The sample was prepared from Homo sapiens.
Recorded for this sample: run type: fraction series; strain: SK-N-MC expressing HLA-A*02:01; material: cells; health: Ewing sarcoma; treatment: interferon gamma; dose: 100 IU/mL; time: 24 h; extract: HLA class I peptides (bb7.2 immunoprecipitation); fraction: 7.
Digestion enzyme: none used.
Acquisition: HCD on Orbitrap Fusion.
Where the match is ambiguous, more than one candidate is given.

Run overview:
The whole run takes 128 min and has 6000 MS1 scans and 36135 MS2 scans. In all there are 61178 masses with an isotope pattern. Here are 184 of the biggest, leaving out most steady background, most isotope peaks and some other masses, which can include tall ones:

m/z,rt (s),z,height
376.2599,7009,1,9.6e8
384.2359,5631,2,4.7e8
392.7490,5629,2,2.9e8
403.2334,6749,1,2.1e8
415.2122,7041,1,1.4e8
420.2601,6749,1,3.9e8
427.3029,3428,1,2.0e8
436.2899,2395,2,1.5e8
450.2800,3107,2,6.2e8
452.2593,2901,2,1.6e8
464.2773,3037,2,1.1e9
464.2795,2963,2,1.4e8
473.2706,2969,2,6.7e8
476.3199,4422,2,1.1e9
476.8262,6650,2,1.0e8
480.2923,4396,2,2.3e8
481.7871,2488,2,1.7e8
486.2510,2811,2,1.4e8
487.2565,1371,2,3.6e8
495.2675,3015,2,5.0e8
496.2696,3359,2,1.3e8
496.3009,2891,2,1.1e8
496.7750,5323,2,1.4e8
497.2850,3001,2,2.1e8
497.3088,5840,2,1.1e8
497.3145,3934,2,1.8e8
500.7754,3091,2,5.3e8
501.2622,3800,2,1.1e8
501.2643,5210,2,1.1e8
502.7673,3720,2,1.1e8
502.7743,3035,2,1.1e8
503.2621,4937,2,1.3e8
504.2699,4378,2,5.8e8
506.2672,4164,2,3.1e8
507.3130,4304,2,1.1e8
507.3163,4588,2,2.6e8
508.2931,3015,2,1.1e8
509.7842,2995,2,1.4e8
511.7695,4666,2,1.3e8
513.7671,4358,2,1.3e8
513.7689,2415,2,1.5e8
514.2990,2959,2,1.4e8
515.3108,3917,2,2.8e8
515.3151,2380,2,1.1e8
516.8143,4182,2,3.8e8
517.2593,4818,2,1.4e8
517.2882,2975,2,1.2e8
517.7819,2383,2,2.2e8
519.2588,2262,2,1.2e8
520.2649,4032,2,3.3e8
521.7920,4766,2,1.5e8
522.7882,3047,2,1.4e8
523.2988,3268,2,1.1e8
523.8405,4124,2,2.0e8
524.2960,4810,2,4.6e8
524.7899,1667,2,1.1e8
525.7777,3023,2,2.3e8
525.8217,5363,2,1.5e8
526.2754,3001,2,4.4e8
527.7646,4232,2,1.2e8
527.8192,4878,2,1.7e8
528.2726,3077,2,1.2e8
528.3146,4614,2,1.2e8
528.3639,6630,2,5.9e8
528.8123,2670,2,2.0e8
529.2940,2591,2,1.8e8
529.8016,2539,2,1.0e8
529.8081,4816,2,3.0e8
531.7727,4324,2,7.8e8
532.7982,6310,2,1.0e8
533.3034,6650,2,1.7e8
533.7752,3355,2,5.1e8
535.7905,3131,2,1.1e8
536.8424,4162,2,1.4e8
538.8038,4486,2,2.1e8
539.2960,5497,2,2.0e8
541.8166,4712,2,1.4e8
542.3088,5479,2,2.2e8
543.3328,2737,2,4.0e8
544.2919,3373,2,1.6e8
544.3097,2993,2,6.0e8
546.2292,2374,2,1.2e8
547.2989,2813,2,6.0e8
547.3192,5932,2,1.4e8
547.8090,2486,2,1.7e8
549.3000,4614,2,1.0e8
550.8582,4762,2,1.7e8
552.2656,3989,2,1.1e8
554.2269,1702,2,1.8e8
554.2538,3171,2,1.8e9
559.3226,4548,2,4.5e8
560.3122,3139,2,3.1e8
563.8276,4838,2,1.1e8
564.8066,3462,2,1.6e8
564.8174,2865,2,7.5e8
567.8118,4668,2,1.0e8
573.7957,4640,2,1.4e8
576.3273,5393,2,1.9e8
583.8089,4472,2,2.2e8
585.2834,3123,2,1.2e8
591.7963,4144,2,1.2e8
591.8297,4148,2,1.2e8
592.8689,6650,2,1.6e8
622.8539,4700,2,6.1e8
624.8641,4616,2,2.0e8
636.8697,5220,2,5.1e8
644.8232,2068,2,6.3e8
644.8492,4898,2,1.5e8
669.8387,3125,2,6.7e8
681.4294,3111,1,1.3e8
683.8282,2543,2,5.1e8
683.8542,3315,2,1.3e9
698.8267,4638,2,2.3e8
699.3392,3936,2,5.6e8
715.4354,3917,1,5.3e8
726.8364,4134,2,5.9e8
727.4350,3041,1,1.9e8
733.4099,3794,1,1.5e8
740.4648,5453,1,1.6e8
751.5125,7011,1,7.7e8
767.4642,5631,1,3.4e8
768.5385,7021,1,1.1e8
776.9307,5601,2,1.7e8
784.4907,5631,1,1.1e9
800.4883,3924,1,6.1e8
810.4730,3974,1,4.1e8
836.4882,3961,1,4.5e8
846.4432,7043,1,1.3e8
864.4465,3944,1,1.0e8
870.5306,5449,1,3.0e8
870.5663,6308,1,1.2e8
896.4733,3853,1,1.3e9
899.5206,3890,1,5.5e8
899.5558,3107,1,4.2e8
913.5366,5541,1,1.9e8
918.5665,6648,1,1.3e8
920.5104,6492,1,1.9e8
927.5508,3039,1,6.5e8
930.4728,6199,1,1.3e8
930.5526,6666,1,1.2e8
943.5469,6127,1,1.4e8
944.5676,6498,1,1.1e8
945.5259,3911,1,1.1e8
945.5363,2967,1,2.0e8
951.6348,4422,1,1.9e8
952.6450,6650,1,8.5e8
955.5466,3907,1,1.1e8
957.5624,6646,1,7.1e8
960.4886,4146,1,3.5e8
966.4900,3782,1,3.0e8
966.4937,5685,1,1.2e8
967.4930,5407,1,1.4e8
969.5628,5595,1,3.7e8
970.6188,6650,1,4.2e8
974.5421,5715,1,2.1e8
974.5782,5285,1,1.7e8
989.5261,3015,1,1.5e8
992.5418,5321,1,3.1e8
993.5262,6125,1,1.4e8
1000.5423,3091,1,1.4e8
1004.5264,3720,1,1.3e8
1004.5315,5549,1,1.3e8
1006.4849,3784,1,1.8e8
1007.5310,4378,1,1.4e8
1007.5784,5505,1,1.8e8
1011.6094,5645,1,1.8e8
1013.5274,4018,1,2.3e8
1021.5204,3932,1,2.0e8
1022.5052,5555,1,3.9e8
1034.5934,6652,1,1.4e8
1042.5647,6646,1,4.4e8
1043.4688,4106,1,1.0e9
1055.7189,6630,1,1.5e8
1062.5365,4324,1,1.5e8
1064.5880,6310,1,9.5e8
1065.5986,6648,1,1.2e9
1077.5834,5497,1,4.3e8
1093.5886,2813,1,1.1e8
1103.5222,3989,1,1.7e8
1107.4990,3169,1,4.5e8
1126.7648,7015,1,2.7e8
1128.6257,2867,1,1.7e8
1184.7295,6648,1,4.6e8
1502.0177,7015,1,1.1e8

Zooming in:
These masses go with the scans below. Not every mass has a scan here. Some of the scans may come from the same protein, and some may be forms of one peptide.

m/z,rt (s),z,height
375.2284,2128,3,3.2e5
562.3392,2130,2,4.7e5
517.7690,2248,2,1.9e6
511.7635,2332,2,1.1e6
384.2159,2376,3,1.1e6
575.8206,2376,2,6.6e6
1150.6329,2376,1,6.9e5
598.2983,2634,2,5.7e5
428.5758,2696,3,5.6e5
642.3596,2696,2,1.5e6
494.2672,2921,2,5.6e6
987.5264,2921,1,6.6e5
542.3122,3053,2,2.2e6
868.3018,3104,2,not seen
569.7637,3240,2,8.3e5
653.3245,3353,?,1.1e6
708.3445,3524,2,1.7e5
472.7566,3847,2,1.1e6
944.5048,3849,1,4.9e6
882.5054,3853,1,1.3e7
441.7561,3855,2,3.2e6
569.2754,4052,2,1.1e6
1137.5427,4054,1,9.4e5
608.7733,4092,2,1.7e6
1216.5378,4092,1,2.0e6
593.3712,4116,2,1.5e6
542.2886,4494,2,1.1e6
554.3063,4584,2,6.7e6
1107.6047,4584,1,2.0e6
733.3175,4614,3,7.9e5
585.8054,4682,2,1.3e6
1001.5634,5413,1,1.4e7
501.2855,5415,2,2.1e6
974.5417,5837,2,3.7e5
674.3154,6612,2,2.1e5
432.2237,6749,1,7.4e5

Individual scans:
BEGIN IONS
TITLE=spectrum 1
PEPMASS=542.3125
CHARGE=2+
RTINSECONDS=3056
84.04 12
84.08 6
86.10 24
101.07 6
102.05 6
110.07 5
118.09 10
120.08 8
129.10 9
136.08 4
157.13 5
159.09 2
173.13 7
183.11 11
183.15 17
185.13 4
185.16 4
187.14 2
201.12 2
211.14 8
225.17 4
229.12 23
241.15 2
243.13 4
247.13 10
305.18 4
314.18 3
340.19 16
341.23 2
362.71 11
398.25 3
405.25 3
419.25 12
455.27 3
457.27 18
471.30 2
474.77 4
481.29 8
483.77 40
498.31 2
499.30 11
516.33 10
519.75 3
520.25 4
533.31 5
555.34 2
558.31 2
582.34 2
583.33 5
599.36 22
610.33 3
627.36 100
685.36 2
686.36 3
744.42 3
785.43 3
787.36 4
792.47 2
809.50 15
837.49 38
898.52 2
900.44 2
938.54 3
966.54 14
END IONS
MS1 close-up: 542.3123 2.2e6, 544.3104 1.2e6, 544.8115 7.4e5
Peak assignments:
118.09 y1 +V
247.13 y2 +E
457.27 y4 +PL
341.23 b3 +RLA
398.25 b4 +G
499.30 b5 +T
627.36 b6 +Q
314.18 b6^2+
362.71 b7^2+ +P
837.49 b8 +L
419.25 b8^2+
966.54 b9 +E
483.77 b9^2+
229.12 y2-18
481.29 b5-18
241.15 b5-18^2+
610.33 b6-17
305.18 b6-18^2+
474.77 b9-18^2+
471.30 a5
599.36 a6
809.50 a8
938.54 a9
533.31 precursor-18^2+
157.13 LA-28 internal
183.15 PL-28 internal
185.13 LA internal
211.14 PL internal
243.13 LE internal
340.19 PLE internal
84.04 immonium E-18
86.10 immonium L/I
101.07 immonium Q
102.05 immonium E
Hits:
1. RLAGTQPLEV (firm, 99%)
From: Ubiquitin-like modifier-activating enzyme 1 (UBA1, P22314)

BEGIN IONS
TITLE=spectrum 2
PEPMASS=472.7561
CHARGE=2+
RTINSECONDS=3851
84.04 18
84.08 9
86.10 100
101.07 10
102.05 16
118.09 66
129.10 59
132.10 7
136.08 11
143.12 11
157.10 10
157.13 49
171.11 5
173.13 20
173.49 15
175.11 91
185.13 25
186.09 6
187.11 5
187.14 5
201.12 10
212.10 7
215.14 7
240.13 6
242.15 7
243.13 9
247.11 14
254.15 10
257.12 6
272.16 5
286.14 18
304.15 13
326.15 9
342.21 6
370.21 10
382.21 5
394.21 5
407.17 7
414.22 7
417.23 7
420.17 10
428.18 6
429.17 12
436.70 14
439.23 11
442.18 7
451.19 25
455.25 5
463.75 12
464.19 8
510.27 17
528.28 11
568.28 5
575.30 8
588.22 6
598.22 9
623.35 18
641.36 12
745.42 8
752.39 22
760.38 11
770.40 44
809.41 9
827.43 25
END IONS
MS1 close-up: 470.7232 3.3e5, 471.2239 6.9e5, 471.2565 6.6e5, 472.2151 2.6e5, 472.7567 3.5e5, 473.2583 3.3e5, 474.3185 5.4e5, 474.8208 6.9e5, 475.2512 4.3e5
Peak assignments:
118.09 y1 +V
175.11 y2 +G
304.15 y3 +E
417.23 y4 +L
575.30 y6 +GT
760.38 y9 +GGA
185.13 b2 +AL
242.15 b3 +G
370.21 b5 +GA
528.28 b7 +GT
641.36 b8 +L
770.40 b9 +E
827.43 b10 +G
157.10 y2-18
286.14 y3-18
510.27 b7-18
623.35 b8-18
752.39 b9-18
809.41 b10-18
157.13 a2
342.21 a5
463.75 precursor-18^2+
143.12 LG-28 internal
171.11 LG internal
186.09 GGA internal
187.14 TL-28 internal
215.14 TL internal
243.13 LE internal
254.15 GTL-18 internal
272.16 GTL internal
84.04 immonium E-18
86.10 immonium L/I
102.05 immonium E
Hits:
1. ALGGAGTLEGV (firm, 99%)
From: Centriolar satellite-associated tubulin polyglutamylase complex regulator 1 (CSTPP1, Q9H6J7)

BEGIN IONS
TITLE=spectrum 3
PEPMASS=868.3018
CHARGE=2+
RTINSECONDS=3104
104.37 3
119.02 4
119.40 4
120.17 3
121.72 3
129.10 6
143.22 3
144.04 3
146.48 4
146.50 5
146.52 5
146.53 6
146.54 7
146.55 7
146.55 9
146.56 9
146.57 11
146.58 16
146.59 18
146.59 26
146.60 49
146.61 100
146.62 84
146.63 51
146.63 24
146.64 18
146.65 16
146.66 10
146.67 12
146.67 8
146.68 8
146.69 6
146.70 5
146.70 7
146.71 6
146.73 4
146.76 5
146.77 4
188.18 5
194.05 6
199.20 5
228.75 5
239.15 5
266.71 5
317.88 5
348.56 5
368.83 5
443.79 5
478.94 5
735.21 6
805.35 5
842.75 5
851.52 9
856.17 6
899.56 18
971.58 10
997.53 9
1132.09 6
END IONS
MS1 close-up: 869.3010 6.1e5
Peak assignments: none
Hits: no confident match

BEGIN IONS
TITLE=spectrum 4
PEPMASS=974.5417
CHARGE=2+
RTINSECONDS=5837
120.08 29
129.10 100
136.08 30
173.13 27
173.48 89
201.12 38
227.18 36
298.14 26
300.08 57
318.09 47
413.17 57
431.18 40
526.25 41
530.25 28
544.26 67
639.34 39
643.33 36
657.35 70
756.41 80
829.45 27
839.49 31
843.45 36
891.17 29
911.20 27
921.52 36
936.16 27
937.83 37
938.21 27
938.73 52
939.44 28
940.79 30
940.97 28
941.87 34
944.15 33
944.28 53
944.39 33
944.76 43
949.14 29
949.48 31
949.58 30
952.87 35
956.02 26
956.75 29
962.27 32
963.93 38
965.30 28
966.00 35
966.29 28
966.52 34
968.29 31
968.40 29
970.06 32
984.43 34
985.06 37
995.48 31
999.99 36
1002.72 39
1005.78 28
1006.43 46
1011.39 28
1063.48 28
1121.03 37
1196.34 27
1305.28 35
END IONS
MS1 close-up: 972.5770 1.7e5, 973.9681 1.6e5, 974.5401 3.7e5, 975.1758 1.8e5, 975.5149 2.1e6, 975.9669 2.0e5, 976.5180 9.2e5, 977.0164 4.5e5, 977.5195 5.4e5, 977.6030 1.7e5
Peak assignments: none
Hits: no confident match

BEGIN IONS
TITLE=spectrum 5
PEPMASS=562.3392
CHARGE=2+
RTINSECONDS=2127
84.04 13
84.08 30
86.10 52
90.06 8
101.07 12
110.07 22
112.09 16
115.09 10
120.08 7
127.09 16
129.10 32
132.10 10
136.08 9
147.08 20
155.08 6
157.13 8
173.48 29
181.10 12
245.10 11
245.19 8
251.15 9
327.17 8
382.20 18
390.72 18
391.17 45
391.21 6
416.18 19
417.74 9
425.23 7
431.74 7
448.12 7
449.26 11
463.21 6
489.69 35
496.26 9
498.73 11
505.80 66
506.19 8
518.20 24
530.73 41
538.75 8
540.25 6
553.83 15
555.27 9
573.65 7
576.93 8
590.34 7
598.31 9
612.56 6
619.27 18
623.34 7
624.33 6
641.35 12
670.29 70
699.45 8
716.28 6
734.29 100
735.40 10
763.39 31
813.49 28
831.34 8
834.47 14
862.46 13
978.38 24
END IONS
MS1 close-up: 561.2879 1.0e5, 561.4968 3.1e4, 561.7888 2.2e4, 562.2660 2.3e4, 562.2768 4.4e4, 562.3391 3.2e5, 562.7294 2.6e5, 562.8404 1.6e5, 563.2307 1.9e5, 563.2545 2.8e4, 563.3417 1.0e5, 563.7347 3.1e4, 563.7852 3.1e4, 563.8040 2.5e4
Peak assignments:
132.10 y1 +L
245.19 y2 +L
699.45 y6
813.49 y7 +N
155.08 b2 +GP
425.23 b4 +RN
496.26 b5 +A
624.33 b6 +Q
390.72 b7^2+ +R
763.39 b7-17
382.20 b7-17^2+
862.46 b8-17
431.74 b8-17^2+
127.09 a2
553.83 precursor-17^2+
84.04 immonium Q-17
86.10 immonium L/I
101.07 immonium Q
112.09 immonium R-17
Hits:
1. GPRNAQRVLL (firm, 99%)
From: Mitofusin-1 (MFN1, Q8IWA4)

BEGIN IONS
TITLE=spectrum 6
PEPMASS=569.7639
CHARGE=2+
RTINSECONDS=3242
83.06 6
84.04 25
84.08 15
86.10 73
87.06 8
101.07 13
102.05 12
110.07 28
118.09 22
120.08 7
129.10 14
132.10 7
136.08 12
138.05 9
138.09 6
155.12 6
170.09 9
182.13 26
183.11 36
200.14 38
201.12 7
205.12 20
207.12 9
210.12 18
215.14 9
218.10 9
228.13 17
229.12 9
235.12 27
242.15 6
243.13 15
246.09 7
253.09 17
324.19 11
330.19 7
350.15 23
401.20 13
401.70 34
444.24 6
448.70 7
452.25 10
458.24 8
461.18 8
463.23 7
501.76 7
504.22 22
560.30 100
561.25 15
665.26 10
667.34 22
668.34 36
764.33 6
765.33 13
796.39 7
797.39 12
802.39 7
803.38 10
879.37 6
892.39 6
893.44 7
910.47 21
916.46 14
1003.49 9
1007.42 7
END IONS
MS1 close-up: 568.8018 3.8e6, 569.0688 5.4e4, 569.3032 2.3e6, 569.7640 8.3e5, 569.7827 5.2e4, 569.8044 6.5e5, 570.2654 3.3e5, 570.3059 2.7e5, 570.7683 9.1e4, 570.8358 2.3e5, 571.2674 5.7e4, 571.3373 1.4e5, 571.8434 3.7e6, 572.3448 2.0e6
Peak assignments:
132.10 y1 +I
893.44 y7
246.09 b2 +NM
765.33 b6
879.37 b7 +N
1007.42 b8 +Q
504.22 b8^2+
242.15 y2-18
243.13 y2-17
87.06 a1
218.10 a2
561.25 precursor-17^2+
84.04 immonium E-18
84.08 immonium K-17
86.10 immonium L/I
101.07 immonium Q
102.05 immonium E
120.08 immonium F
Hits:
1. NMKDFENQI (good, 95%)
From: CDK5 regulatory subunit-associated protein 2 (CDK5RAP2, Q96SN8)

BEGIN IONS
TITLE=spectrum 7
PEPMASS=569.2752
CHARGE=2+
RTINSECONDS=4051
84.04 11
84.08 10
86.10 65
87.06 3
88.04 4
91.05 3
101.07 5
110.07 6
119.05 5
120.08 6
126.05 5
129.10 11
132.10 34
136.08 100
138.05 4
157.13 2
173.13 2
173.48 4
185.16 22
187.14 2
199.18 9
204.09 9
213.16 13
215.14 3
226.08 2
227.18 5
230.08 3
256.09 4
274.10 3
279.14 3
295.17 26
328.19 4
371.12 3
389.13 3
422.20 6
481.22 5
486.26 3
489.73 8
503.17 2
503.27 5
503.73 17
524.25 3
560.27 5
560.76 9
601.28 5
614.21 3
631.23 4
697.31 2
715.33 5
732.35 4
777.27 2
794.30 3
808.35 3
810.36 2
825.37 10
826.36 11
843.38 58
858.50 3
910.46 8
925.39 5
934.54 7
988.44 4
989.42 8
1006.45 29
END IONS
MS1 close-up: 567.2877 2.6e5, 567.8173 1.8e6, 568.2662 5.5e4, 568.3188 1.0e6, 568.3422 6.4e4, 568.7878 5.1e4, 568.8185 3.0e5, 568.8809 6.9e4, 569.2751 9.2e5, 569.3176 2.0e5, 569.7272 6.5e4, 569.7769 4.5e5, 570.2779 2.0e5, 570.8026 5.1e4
Peak assignments:
132.10 y1 +L
295.17 y2 +Y
810.36 y7
925.39 y8 +D
213.16 b2 +VL
328.19 b3 +D
486.26 b5 +GT
601.28 b6 +D
715.33 b7 +N
843.38 b8 +Q
1006.45 b9 +Y
697.31 b7-18
825.37 b8-18
826.36 b8-17
988.44 b9-18
989.42 b9-17
185.16 a2
560.27 precursor-18^2+
560.76 precursor-17^2+
230.08 DN internal
256.09 DGT-18 internal
274.10 DGT internal
389.13 DGTD internal
84.04 immonium Q-17
86.10 immonium L/I
87.06 immonium N
88.04 immonium D
101.07 immonium Q
136.08 immonium Y
Hits:
1. VLDGTDNQYL (firm, 99%)
From: Huntingtin (HTT, P42858)

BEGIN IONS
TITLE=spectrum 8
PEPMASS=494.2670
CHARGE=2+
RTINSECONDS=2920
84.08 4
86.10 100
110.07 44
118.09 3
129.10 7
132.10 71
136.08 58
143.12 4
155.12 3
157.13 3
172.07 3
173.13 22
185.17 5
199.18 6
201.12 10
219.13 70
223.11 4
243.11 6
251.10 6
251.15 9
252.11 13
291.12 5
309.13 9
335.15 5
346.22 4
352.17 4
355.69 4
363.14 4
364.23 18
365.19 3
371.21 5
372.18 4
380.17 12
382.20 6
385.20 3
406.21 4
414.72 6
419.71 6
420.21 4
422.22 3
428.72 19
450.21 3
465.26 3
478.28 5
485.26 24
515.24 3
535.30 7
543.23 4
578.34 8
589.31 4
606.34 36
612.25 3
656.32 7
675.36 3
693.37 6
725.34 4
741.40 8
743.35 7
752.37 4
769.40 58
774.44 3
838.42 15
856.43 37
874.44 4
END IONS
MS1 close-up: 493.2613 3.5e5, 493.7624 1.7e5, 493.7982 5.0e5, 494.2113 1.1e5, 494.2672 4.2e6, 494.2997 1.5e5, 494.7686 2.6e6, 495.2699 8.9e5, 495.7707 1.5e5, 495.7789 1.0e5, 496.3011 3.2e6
Peak assignments:
132.10 y1 +L
219.13 y2 +S
382.20 y3 +Y
874.44 y8
364.23 b3 +ILH
478.28 b4 +N
535.30 b5 +G
606.34 b6 +A
769.40 b7 +Y
385.20 b7^2+
856.43 b8 +S
428.72 b8^2+
201.12 y2-18
743.35 y7-18
372.18 y7-18^2+
346.22 b3-18
589.31 b6-17
752.37 b7-17
838.42 b8-18
419.71 b8-18^2+
420.21 b8-17^2+
199.18 a2
578.34 a6
741.40 a7
485.26 precursor-18^2+
172.07 NG internal
223.11 YS-28 internal
243.11 NGA internal
251.10 YS internal
251.15 LH internal
252.11 HN internal
309.13 HNG internal
365.19 LHN internal
380.17 HNGA internal
422.22 LHNG internal
86.10 immonium L/I
110.07 immonium H
136.08 immonium Y
Hits:
1. ILHNGAYSL (firm, 99%)
From: Receptor tyrosine-protein kinase erbB-2 (ERBB2, P04626)

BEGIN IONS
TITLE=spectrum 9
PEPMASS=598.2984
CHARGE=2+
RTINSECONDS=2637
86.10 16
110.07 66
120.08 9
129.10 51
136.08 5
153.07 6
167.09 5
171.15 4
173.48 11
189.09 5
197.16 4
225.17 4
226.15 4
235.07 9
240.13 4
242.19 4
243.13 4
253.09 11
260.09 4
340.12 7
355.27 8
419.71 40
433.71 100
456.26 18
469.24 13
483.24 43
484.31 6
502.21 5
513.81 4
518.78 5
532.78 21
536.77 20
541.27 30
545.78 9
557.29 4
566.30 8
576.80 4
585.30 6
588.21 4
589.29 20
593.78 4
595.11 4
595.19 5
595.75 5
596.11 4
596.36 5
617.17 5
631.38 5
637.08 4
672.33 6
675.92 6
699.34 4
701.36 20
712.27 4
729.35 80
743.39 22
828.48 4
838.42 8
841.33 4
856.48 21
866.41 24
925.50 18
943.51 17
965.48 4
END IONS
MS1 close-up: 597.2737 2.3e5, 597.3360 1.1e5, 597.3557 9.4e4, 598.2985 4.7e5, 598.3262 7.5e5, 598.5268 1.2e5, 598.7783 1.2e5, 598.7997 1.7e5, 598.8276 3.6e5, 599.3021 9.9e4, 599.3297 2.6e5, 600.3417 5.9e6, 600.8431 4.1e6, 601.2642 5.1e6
Peak assignments:
253.09 y2 +M[Oxidation]S
340.12 y3 +S
841.33 y8
242.19 b2 +KL
355.27 b3 +L
484.31 b4 +E
743.39 b7 +SGD
856.48 b8 +L
943.51 b9 +S
545.78 b10^2+ +M[Oxidation]
189.09 y2-64
235.07 y2-18
925.50 b9-18
536.77 b10-18^2+
828.48 a8
566.30 precursor-64^2+
589.29 precursor-18^2+
260.09 SGD internal
86.10 immonium L/I
Hits:
1. KLLESGDLSM[Oxidation]S (firm, 99%)
From: AP-3 complex subunit delta-1 (AP3D1, O14617)
Probable second peptide in the scan: RLADESGHVVL, 2+, precursor 598.33. Ions: b4 456.26, b5 585.30, b6 672.33, b7 729.35, b8 866.41, b9 965.48

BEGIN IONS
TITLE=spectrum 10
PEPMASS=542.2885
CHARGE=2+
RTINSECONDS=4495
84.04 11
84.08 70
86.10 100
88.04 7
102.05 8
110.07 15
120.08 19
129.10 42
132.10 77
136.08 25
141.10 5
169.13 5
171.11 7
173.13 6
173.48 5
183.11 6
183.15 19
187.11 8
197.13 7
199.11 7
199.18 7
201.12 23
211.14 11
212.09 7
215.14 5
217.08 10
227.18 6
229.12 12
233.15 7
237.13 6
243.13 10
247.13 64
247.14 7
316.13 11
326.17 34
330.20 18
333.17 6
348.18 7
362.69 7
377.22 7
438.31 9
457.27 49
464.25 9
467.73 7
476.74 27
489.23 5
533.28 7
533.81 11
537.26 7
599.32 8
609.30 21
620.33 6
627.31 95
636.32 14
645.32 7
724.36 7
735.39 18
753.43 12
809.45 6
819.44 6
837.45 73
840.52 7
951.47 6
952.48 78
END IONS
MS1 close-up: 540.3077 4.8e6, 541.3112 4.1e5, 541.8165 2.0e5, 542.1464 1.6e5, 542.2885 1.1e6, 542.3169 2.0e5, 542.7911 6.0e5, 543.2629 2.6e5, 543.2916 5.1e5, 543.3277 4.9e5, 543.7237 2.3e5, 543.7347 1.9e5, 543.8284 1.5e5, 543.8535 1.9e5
Peak assignments:
132.10 y1 +L
247.13 y2 +D
457.27 y4 +PL
620.33 y5 +Y
377.22 b3 +KTF
464.25 b4 +S
627.31 b5 +Y
724.36 b6 +P
362.69 b6^2+
837.45 b7 +L
952.48 b8 +D
476.74 b8^2+
229.12 y2-18
609.30 b5-18
819.44 b7-18
467.73 b8-18^2+
599.32 a5
809.45 a7
533.28 precursor-18^2+
183.15 PL-28 internal
211.14 PL internal
326.17 PLD internal
489.23 YPLD internal
84.08 immonium K-17
86.10 immonium L/I
88.04 immonium D
120.08 immonium F
136.08 immonium Y
Hits:
1. KTFSYPLDL (firm, 99%)
From: Trafficking protein particle complex subunit 4 (TRAPPC4, Q9Y296)

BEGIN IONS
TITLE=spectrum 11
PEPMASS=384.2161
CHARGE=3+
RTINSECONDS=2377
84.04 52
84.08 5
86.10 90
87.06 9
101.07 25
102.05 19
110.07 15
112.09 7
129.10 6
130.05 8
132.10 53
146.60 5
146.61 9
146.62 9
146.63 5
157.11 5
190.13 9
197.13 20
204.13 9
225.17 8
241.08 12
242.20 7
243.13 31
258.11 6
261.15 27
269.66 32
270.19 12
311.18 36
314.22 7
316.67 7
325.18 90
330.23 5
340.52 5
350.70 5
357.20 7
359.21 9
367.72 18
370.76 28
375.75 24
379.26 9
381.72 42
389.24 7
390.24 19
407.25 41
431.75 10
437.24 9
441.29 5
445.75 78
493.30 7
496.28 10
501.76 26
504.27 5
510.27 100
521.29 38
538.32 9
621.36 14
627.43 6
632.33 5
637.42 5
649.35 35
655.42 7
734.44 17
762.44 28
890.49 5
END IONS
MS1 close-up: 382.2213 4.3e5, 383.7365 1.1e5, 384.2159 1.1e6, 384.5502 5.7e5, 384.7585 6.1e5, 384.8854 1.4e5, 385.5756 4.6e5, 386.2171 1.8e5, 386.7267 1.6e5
Peak assignments:
132.10 y1 +L
270.19 b2 +RL
407.25 b3 +H
204.13 b3^2+
521.29 b4 +N
261.15 b4^2+
649.35 b5 +Q
325.18 b5^2+
762.44 b6 +L
381.72 b6^2+
890.49 b7 +Q
445.75 b7^2+
510.27 b8^2+ +E
243.13 y2-18
389.24 b3-18
504.27 b4-17
632.33 b5-17
316.67 b5-17^2+
437.24 b7-17^2+
501.76 b8-17^2+
242.20 a2
379.26 a3
493.30 a4
621.36 a5
734.44 a6
258.11 QE internal
84.04 immonium E-18
86.10 immonium L/I
87.06 immonium N
101.07 immonium Q
102.05 immonium E
110.07 immonium H
112.09 immonium R-17
Hits:
1. RLHNQLQEL (firm, 99%)
From: Kinesin-like protein KIFC1 (KIFC1, Q9BW19)

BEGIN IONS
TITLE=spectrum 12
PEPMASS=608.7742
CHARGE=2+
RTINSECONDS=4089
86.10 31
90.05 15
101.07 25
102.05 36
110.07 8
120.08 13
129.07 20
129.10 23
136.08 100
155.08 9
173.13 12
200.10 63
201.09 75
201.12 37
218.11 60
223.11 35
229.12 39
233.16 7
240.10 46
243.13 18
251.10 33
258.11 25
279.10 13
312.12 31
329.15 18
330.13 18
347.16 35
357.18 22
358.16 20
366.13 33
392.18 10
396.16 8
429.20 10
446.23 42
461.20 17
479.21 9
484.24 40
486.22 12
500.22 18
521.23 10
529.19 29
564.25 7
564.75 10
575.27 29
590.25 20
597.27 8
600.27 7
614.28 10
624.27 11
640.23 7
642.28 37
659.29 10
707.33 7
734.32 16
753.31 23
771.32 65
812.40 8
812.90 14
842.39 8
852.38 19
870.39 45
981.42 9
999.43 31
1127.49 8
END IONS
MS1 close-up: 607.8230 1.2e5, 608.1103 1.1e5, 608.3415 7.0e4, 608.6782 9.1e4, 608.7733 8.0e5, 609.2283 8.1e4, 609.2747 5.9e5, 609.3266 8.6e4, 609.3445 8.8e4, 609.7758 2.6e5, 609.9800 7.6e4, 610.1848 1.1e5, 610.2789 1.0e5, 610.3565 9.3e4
Peak assignments:
90.05 y1 +A
218.11 y2 +Q
347.16 y3 +E
446.23 y4 +V
575.27 y5 +E
251.10 b2 +YS
529.19 b4 +YD
642.28 b5 +L
771.32 b6 +E
870.39 b7 +V
999.43 b8 +E
1127.49 b9 +Q
200.10 y2-18
201.09 y2-17
329.15 y3-18
330.13 y3-17
429.20 y4-17
396.16 b3-18
624.27 b5-18
753.31 b6-18
852.38 b7-18
981.42 b8-18
223.11 a2
614.28 a5
201.12 DL-28 internal
229.12 DL internal
240.10 EQ-18 internal
243.13 LE internal
258.11 EQ internal
279.10 YD internal
357.18 VEQ internal
358.16 DLE internal
366.13 SYD internal
392.18 YDL internal
479.21 SYDL internal
486.22 EVEQ internal
521.23 YDLE internal
86.10 immonium L/I
101.07 immonium Q
102.05 immonium E
136.08 immonium Y
Hits:
1. YSYDLEVEQA (firm, 99%)
From: Proteasome subunit beta type-5 (PSMB5, P28074)

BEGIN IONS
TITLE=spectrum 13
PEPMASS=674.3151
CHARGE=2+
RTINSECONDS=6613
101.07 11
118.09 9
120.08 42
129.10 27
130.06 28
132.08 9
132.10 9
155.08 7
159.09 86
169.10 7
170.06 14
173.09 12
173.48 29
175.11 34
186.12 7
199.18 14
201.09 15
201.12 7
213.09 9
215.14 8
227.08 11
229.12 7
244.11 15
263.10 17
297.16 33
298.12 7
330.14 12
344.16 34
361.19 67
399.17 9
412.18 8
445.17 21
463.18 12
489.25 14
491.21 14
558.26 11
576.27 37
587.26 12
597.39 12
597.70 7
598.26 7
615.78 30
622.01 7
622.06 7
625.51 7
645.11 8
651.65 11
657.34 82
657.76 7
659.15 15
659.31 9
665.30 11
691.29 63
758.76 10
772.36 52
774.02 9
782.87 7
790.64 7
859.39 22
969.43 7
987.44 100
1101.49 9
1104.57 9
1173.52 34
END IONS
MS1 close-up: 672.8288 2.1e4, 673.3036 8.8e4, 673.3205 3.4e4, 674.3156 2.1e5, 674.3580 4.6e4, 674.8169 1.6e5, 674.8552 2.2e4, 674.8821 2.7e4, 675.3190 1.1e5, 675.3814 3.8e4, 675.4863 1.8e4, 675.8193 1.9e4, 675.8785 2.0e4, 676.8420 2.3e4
Peak assignments:
118.09 y1 +V
175.11 y2 +G
361.19 y3 +W
489.25 y4 +Q
657.34 y6 +PA
772.36 y7 +D
201.09 b2 +EA
463.18 b4 +FD
576.27 b5 +L
691.29 b6 +D
859.39 b8 +PA
987.44 b9 +Q
1173.52 b10 +W
330.14 b3-18
445.17 b4-18
558.26 b5-18
969.43 b9-18
173.09 a2
169.10 PA internal
201.12 DL-28 internal
213.09 DP internal
229.12 DL internal
244.11 WG internal
263.10 FD internal
297.16 PAQ internal
412.18 DPAQ internal
491.21 FDLD internal
101.07 immonium Q
120.08 immonium F
159.09 immonium W
Hits:
1. EAFDLDPAQWGV (firm, 99%)
From: Serine hydroxymethyltransferase, mitochondrial (SHMT2, P34897)

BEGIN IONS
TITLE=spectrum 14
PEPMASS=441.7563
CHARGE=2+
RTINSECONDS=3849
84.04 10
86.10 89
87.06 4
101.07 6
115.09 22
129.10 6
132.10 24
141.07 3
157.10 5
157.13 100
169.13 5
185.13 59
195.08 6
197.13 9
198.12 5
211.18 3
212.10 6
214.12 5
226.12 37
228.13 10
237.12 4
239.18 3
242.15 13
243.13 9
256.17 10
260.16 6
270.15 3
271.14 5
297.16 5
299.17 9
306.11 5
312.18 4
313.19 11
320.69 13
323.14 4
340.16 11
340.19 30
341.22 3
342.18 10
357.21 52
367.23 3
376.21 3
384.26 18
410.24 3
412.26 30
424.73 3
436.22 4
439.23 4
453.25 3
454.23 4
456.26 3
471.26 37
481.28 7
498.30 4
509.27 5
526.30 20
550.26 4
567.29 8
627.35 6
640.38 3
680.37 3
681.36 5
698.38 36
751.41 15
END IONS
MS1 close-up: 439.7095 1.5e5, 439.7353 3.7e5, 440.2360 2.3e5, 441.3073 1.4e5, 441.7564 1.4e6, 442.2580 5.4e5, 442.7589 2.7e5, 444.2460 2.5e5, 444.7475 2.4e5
Peak assignments:
132.10 y1 +L
260.16 y2 +Q
357.21 y3 +P
471.26 y4 +N
627.35 y6 +GV
698.38 y7 +A
185.13 b2 +AL
256.17 b3 +A
313.19 b4 +G
412.26 b5 +V
526.30 b6 +N
751.41 b8 +PQ
242.15 y2-18
243.13 y2-17
340.19 y3-17
453.25 y4-18
454.23 y4-17
681.36 y7-17
509.27 b6-17
157.13 a2
384.26 a5
498.30 a6
129.10 GV-28 internal
157.10 GV internal
198.12 PQ-28 internal
212.10 NP internal
214.12 VN internal
226.12 PQ internal
228.13 AGV internal
271.14 GVN internal
340.16 NPQ internal
341.22 LAGV internal
342.18 AGVN internal
439.23 VNPQ internal
84.04 immonium Q-17
86.10 immonium L/I
87.06 immonium N
101.07 immonium Q
Hits:
1. ALAGVNPQL (firm, 99%)
From: Ubiquilin-1 (UBQLN1, Q9UMX0)

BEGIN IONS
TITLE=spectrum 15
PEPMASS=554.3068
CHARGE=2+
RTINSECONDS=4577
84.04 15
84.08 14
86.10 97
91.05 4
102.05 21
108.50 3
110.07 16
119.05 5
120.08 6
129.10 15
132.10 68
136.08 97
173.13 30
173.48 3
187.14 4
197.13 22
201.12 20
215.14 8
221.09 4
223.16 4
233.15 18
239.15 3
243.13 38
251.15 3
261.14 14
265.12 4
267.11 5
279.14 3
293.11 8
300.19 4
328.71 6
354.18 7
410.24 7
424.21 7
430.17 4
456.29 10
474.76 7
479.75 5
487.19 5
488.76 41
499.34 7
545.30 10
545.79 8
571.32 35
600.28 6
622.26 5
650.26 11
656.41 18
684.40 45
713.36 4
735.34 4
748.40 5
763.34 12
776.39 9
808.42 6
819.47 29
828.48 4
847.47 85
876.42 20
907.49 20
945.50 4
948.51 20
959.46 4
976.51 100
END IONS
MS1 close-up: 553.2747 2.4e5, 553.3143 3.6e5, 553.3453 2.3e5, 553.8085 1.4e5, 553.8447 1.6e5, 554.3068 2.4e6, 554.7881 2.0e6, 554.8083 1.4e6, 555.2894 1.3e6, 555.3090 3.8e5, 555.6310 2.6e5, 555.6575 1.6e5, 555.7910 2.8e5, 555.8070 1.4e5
Peak assignments:
132.10 y1 +I
261.14 y2 +E
424.21 y3 +Y
808.42 y6 +RDL
907.49 y7 +V
201.12 b2 +SL
300.19 b3 +V
456.29 b4 +R
571.32 b5 +D
684.40 b6 +L
847.47 b7 +Y
976.51 b8 +E
488.76 b8^2+
243.13 y2-18
479.75 b8-18^2+
173.13 a2
656.41 a6
819.47 a7
948.51 a8
545.30 precursor-18^2+
265.12 YE-28 internal
293.11 YE internal
84.04 immonium E-18
86.10 immonium L/I
102.05 immonium E
136.08 immonium Y
Hits:
1. SLVRDLYEI (firm, 99%)
From: Peroxisomal membrane protein 11A (PEX11A, O75192)
Probable second peptide in the scan: YGYEHILTL, 2+, precursor 554.79. Ions: b2 221.09, y2 233.15, b5 650.26, b6 763.34, b7 876.42, y8 945.50

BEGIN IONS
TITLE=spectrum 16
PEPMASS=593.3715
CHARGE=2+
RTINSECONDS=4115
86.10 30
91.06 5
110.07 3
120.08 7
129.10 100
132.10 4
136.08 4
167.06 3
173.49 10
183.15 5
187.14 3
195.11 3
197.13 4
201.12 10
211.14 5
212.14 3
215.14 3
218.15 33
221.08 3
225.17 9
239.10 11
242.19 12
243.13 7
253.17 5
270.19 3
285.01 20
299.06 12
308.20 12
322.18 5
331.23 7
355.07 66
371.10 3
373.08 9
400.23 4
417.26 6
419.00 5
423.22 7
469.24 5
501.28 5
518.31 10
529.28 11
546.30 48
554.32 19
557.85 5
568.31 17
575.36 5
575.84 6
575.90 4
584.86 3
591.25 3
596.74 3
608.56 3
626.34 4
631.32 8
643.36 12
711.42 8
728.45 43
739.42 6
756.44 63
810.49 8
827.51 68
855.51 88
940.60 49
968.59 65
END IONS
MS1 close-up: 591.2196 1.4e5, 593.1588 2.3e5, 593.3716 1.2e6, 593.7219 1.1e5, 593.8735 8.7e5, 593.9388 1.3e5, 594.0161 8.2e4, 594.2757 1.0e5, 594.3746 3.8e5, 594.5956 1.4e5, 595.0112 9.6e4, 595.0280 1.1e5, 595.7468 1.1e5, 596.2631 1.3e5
Peak assignments:
218.15 y2 +KA
331.23 y3 +I
270.19 b2 +RL
417.26 b3 +F
546.30 b4 +E
643.36 b5 +P
322.18 b5^2+
756.44 b6 +L
855.51 b7 +V
968.59 b8 +I
201.12 y2-17
253.17 b2-17
400.23 b3-17
529.28 b4-17
626.34 b5-17
739.42 b6-17
518.31 a4
728.45 a6
827.51 a7
940.60 a8
183.15 PL-28 internal
211.14 PL internal
242.19 IK internal
86.10 immonium L/I
120.08 immonium F
Hits:
1. RLFEPLVIKA (firm, 99%)
From: Huntingtin (HTT, P42858)

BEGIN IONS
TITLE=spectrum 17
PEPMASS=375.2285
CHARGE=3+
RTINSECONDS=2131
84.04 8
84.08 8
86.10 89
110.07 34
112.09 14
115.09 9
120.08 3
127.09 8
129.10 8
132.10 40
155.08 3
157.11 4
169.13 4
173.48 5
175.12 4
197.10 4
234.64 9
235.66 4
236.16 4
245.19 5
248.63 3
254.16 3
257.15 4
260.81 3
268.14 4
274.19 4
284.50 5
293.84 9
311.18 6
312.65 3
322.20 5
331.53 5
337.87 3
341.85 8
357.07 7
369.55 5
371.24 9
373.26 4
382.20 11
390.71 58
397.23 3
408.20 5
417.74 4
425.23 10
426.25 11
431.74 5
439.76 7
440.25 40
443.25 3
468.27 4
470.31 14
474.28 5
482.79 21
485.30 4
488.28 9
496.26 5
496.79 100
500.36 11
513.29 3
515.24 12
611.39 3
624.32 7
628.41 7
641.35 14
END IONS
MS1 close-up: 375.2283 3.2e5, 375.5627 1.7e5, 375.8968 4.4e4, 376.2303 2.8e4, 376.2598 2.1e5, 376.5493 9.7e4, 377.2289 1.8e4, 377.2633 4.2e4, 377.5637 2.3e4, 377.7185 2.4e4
The same neutral mass as scan 5, at another charge and at about the same time. The peaks in common include scan 5's b2, b4, b5, b6, b7^2+, y1 and y2.
Peak assignments:
132.10 y1 +L
245.19 y2 +L
500.36 y4 +RV
628.41 y5 +Q
485.30 y8^2+ +RNA
155.08 b2 +GP
311.18 b3 +R
425.23 b4 +N
496.26 b5 +A
248.63 b5^2+
624.32 b6 +Q
390.71 b7^2+ +R
440.25 b8^2+ +V
496.79 b9^2+ +L
611.39 y5-17
408.20 b4-17
382.20 b7-17^2+
431.74 b8-17^2+
488.28 b9-17^2+
127.09 a2
397.23 a4
468.27 a5
369.55 precursor-17^3+
254.16 PR internal
84.04 immonium Q-17
86.10 immonium L/I
112.09 immonium R-17
Hits:
1. GPRNAQRVLL (firm, 99%)
From: Mitofusin-1 (MFN1, Q8IWA4)

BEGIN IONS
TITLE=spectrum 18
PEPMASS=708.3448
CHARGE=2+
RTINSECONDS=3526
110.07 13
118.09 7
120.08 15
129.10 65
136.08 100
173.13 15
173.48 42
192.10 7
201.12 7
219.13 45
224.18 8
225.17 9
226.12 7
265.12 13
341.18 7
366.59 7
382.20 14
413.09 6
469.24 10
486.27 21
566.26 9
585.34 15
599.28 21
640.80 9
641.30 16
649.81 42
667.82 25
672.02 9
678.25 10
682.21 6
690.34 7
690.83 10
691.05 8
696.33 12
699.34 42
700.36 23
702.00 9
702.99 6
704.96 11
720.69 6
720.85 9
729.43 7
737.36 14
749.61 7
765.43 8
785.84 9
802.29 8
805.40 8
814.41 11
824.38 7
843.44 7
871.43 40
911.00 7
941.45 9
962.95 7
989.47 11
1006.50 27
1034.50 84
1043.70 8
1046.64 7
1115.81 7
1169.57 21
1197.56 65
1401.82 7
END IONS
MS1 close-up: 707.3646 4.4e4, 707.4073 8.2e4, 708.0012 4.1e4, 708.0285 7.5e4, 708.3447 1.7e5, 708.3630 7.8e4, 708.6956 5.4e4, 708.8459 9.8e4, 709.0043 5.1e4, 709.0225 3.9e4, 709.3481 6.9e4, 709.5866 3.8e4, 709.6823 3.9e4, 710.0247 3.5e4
Peak assignments:
118.09 y1 +V
219.13 y2 +T
382.20 y3 +Y
486.27 b4
585.34 b5 +V
700.36 b6 +D
814.41 b7 +N
871.43 b8 +G
1034.50 b9 +Y
1197.56 b10 +Y
599.28 b10^2+
649.81 b11^2+ +T
201.12 y2-18
469.24 b4-17
640.80 b11-18^2+
641.30 b11-17^2+
843.44 a8
1006.50 a9
1169.57 a10
699.34 precursor-18^2+
265.12 YT internal
136.08 immonium Y
Hits:
1. RITDVDNGYYTV (firm, 99%)
From: Zinc finger CCCH-type with G patch domain-containing protein (ZGPAT, Q8N5A5)

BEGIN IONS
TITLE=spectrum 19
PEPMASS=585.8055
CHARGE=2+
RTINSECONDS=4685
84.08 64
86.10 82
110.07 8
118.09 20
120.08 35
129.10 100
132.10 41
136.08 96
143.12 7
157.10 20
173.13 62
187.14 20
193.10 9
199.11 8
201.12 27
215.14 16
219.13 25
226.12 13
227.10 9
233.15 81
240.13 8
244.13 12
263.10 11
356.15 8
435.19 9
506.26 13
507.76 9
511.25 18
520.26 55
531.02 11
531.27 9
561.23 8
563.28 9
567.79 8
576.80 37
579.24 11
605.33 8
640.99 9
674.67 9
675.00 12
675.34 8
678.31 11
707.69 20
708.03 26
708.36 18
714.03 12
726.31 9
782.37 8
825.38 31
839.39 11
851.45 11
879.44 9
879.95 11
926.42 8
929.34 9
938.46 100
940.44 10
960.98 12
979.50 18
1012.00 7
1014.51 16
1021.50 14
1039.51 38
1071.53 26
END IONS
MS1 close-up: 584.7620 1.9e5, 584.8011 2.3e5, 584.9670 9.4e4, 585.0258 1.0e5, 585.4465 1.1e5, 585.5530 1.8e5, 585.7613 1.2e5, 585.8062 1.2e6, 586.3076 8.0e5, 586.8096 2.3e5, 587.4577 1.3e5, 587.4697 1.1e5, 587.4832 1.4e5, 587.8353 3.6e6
Peak assignments:
132.10 y1 +I
233.15 y2 +T
851.45 y7
1014.51 y8 +Y
507.76 y8^2+
1071.53 y9 +G
157.10 b2 +VG
435.19 b4 +YD
563.28 b5 +K
678.31 b6 +D
825.38 b7 +F
938.46 b8 +L
1039.51 b9 +T
520.26 b9^2+
215.14 y2-18
1021.50 b9-18
511.25 b9-18^2+
129.10 a2
576.80 precursor-18^2+
244.13 DK internal
263.10 DF internal
84.08 immonium K-17
86.10 immonium L/I
120.08 immonium F
136.08 immonium Y
Hits:
1. VGYDKDFLTI (firm, 99%)
From: Mediator of RNA polymerase II transcription subunit 13-like (MED13L, Q71F56)

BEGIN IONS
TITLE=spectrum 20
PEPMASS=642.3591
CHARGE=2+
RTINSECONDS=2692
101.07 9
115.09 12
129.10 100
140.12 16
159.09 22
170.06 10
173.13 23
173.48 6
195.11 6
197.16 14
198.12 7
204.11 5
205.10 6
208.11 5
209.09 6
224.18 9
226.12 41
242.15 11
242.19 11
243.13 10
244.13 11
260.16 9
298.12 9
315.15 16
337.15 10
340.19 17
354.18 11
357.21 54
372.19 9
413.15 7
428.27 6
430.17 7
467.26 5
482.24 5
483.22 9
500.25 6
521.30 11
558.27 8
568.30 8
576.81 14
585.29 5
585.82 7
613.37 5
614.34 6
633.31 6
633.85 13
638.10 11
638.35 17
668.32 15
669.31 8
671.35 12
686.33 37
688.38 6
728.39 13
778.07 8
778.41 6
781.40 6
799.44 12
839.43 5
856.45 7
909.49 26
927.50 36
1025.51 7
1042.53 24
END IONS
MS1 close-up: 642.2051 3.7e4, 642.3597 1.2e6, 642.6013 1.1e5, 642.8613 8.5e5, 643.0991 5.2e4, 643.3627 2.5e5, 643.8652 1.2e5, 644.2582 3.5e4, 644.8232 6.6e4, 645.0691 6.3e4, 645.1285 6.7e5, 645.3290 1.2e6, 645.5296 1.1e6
Peak assignments:
260.16 y2 +QL
357.21 y3 +P
613.37 y5 +KQ
728.39 y6 +D
856.45 y7 +Q
1042.53 y8 +W
242.19 b2 +KI
428.27 b3 +W
671.35 b5 +QD
927.50 b7 +KQ
576.81 b9^2+ +PQ
242.15 y2-18
243.13 y2-17
340.19 y3-17
467.26 y4-18
839.43 y7-17
1025.51 y8-17
224.18 b2-18
909.49 b7-18
568.30 b9-17^2+
633.85 precursor-17^2+
354.18 QPQ internal
372.19 QDK internal
430.17 WQD internal
500.25 QDKQ internal
558.27 WQDK internal
101.07 immonium Q
159.09 immonium W
Hits:
1. KIWQDKQPQL (firm, 99%)
From: Mediator of RNA polymerase II transcription subunit 13-like (MED13L, Q71F56)

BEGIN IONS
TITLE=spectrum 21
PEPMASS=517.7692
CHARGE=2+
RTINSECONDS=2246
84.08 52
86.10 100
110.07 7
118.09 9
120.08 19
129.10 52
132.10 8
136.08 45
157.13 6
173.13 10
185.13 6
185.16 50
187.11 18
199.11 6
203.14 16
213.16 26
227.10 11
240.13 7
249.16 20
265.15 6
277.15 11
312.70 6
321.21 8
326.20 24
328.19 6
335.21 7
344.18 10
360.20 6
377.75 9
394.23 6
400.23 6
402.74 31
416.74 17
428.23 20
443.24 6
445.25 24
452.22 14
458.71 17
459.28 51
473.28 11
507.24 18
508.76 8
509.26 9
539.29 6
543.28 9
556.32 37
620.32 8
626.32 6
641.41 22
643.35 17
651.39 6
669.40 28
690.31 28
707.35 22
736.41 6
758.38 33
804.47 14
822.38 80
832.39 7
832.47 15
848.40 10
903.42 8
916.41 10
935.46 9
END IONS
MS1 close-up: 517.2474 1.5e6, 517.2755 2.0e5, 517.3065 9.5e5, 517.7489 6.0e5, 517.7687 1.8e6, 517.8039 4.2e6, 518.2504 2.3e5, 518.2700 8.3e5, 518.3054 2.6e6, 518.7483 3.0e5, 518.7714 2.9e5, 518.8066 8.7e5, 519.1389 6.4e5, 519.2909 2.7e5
Peak assignments:
507.24 y4
620.32 y5 +L
707.35 y6 +S
822.38 y7 +D
935.46 y8 +L
213.16 b2 +VL
328.19 b3 +D
443.24 y4-64
556.32 y5-64
643.35 y6-64
758.38 y7-64
185.16 a2
508.76 precursor-18^2+
509.26 precursor-17^2+
86.10 immonium L/I
Hits:
1. VLDSLNARM[Oxidation] (firm, 99%)
From: AP-3 complex subunit delta-1 (AP3D1, O14617)
Probable second peptide in the scan: KLDADM[Oxidation]PEV, 2+, precursor 517.25. Ions: y1 118.09, y3 344.18, b5 543.28, b6 690.31, b8 916.41

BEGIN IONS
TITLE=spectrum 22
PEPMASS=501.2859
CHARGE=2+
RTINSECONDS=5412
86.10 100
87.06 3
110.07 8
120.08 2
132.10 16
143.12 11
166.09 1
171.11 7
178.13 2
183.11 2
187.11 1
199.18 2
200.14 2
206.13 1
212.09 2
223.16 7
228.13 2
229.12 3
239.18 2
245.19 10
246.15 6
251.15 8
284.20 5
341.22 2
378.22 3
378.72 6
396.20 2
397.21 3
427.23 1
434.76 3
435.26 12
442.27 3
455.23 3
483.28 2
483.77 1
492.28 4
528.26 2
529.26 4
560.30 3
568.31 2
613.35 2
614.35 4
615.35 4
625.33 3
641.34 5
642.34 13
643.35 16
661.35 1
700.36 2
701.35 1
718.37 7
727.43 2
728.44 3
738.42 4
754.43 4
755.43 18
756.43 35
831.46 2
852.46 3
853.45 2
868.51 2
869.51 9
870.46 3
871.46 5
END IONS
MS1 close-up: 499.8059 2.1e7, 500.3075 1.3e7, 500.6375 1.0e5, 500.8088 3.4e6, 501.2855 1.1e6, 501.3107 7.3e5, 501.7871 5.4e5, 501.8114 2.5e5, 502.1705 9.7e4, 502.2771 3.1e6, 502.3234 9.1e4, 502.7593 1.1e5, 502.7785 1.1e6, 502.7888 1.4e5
Peak assignments:
132.10 y1 +L
246.15 y2 +N
560.30 y6
661.35 y7 +T
718.37 y8 +G
831.46 y9 +L
171.11 b2 +GL
284.20 b3 +L
341.22 b4 +G
442.27 b5 +T
643.35 b8 +GSG
756.43 b9 +L
870.46 b10 +N
228.13 y2-18
229.12 y2-17
700.36 y8-18
701.35 y8-17
568.31 b7-18
625.33 b8-18
738.42 b9-18
852.46 b10-18
853.45 b10-17
143.12 a2
728.44 a9
492.28 precursor-18^2+
86.10 immonium L/I
87.06 immonium N
Hits:
1. GLLGTGSGLNL (firm, 99%)
From: Decreased expression in renal and prostate cancer protein (DERPC, P0CG12)

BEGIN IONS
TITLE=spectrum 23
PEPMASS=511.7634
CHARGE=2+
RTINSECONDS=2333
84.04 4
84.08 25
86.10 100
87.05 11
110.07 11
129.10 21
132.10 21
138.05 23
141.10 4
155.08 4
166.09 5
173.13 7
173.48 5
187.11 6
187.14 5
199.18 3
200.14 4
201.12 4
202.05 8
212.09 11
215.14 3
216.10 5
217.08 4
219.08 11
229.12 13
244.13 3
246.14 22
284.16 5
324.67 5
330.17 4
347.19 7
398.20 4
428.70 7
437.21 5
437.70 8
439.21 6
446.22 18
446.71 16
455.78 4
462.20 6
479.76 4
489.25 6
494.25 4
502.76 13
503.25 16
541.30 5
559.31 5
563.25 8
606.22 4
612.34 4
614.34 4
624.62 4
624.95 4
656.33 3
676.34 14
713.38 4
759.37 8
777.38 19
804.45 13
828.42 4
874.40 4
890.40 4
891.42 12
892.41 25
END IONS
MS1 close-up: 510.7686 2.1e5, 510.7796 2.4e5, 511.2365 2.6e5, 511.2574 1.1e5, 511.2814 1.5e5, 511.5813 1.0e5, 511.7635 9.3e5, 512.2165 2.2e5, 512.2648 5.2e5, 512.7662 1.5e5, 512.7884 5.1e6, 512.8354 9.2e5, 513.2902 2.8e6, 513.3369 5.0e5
Peak assignments:
132.10 y1 +I
246.14 y2 +N
347.19 y3 +T
804.45 y7
219.08 b2 +AM[Oxidation]
462.20 b4 +KD
563.25 b5 +T
676.34 b6 +L
777.38 b7 +T
891.42 b8 +N
446.22 b8^2+
229.12 y2-17
330.17 y3-17
155.08 b2-64
398.20 b4-64
612.34 b6-64
713.38 b7-64
759.37 b7-18
874.40 b8-17
437.21 b8-18^2+
437.70 b8-17^2+
479.76 precursor-64^2+
502.76 precursor-18^2+
503.25 precursor-17^2+
187.14 TL-28 internal
215.14 TL internal
216.10 TN internal
217.08 DT internal
244.13 KD internal
84.08 immonium K-17
86.10 immonium L/I
87.05 immonium N
Hits:
1. AM[Oxidation]KDTLTNI (firm, 99%)
From: Adenylate cyclase type 3 (ADCY3, O60266)

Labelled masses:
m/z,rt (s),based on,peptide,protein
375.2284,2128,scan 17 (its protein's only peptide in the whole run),GPRNAQRVLL,MFN1 (rests on one peptide)
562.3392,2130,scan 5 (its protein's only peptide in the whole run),GPRNAQRVLL,MFN1 (rests on one peptide)
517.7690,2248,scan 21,VLDSLNARM[Oxidation],AP3D1
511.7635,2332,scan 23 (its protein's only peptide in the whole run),AM[Oxidation]KDTLTNI,ADCY3 (rests on one peptide)
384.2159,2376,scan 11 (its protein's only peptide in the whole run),RLHNQLQEL,KIFC1 (rests on one peptide)
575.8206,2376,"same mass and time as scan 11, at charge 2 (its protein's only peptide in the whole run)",RLHNQLQEL,KIFC1 (rests on one peptide)
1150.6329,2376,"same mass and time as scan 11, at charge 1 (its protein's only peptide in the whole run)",RLHNQLQEL,KIFC1 (rests on one peptide)
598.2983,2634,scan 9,KLLESGDLSM[Oxidation]S,AP3D1
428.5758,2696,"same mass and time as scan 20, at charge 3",KIWQDKQPQL,MED13L
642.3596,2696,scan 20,KIWQDKQPQL,MED13L
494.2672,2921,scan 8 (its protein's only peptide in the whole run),ILHNGAYSL,ERBB2 (rests on one peptide)
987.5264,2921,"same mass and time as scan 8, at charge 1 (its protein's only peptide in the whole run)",ILHNGAYSL,ERBB2 (rests on one peptide)
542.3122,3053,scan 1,RLAGTQPLEV,UBA1
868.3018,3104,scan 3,not assigned,-
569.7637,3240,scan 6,NMKDFENQI,CDK5RAP2
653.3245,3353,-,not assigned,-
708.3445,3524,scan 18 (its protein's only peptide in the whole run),RITDVDNGYYTV,ZGPAT (rests on one peptide)
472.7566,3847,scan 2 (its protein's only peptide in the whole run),ALGGAGTLEGV,CSTPP1 (rests on one peptide)
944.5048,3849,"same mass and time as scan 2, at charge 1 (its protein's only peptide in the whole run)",ALGGAGTLEGV,CSTPP1 (rests on one peptide)
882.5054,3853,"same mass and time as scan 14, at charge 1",ALAGVNPQL,UBQLN1
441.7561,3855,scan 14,ALAGVNPQL,UBQLN1
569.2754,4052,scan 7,VLDGTDNQYL,HTT
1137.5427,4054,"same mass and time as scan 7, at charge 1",VLDGTDNQYL,HTT
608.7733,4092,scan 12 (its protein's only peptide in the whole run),YSYDLEVEQA,PSMB5 (rests on one peptide)
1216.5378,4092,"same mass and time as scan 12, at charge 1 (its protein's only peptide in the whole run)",YSYDLEVEQA,PSMB5 (rests on one peptide)
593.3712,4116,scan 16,RLFEPLVIKA,HTT
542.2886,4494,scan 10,KTFSYPLDL,TRAPPC4
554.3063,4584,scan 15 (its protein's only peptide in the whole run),SLVRDLYEI,PEX11A (rests on one peptide)
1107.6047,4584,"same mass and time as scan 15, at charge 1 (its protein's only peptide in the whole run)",SLVRDLYEI,PEX11A (rests on one peptide)
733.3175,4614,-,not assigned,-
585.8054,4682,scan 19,VGYDKDFLTI,MED13L
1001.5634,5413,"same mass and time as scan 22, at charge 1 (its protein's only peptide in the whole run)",GLLGTGSGLNL,DERPC (rests on one peptide)
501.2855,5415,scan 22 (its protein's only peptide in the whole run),GLLGTGSGLNL,DERPC (rests on one peptide)
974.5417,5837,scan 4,not assigned,-
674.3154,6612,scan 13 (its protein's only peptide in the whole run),EAFDLDPAQWGV,SHMT2 (rests on one peptide)
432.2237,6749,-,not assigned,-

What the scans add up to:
- Scans 7 and 16: 2 peptides of Huntingtin (HTT, P42858). These scans cover residues 582-591 and 1423-1432 of its 3142 residues.
- Scans 9 and 21: 2 peptides of AP-3 complex subunit delta-1 (AP3D1, O14617). These scans cover residues 968-976 and 1060-1070 of its 1153 residues.
- Scans 19 and 20: 2 peptides of Mediator of RNA polymerase II transcription subunit 13-like (MED13L, Q71F56). These scans cover residues 681-690 and 1387-1396 of its 2210 residues.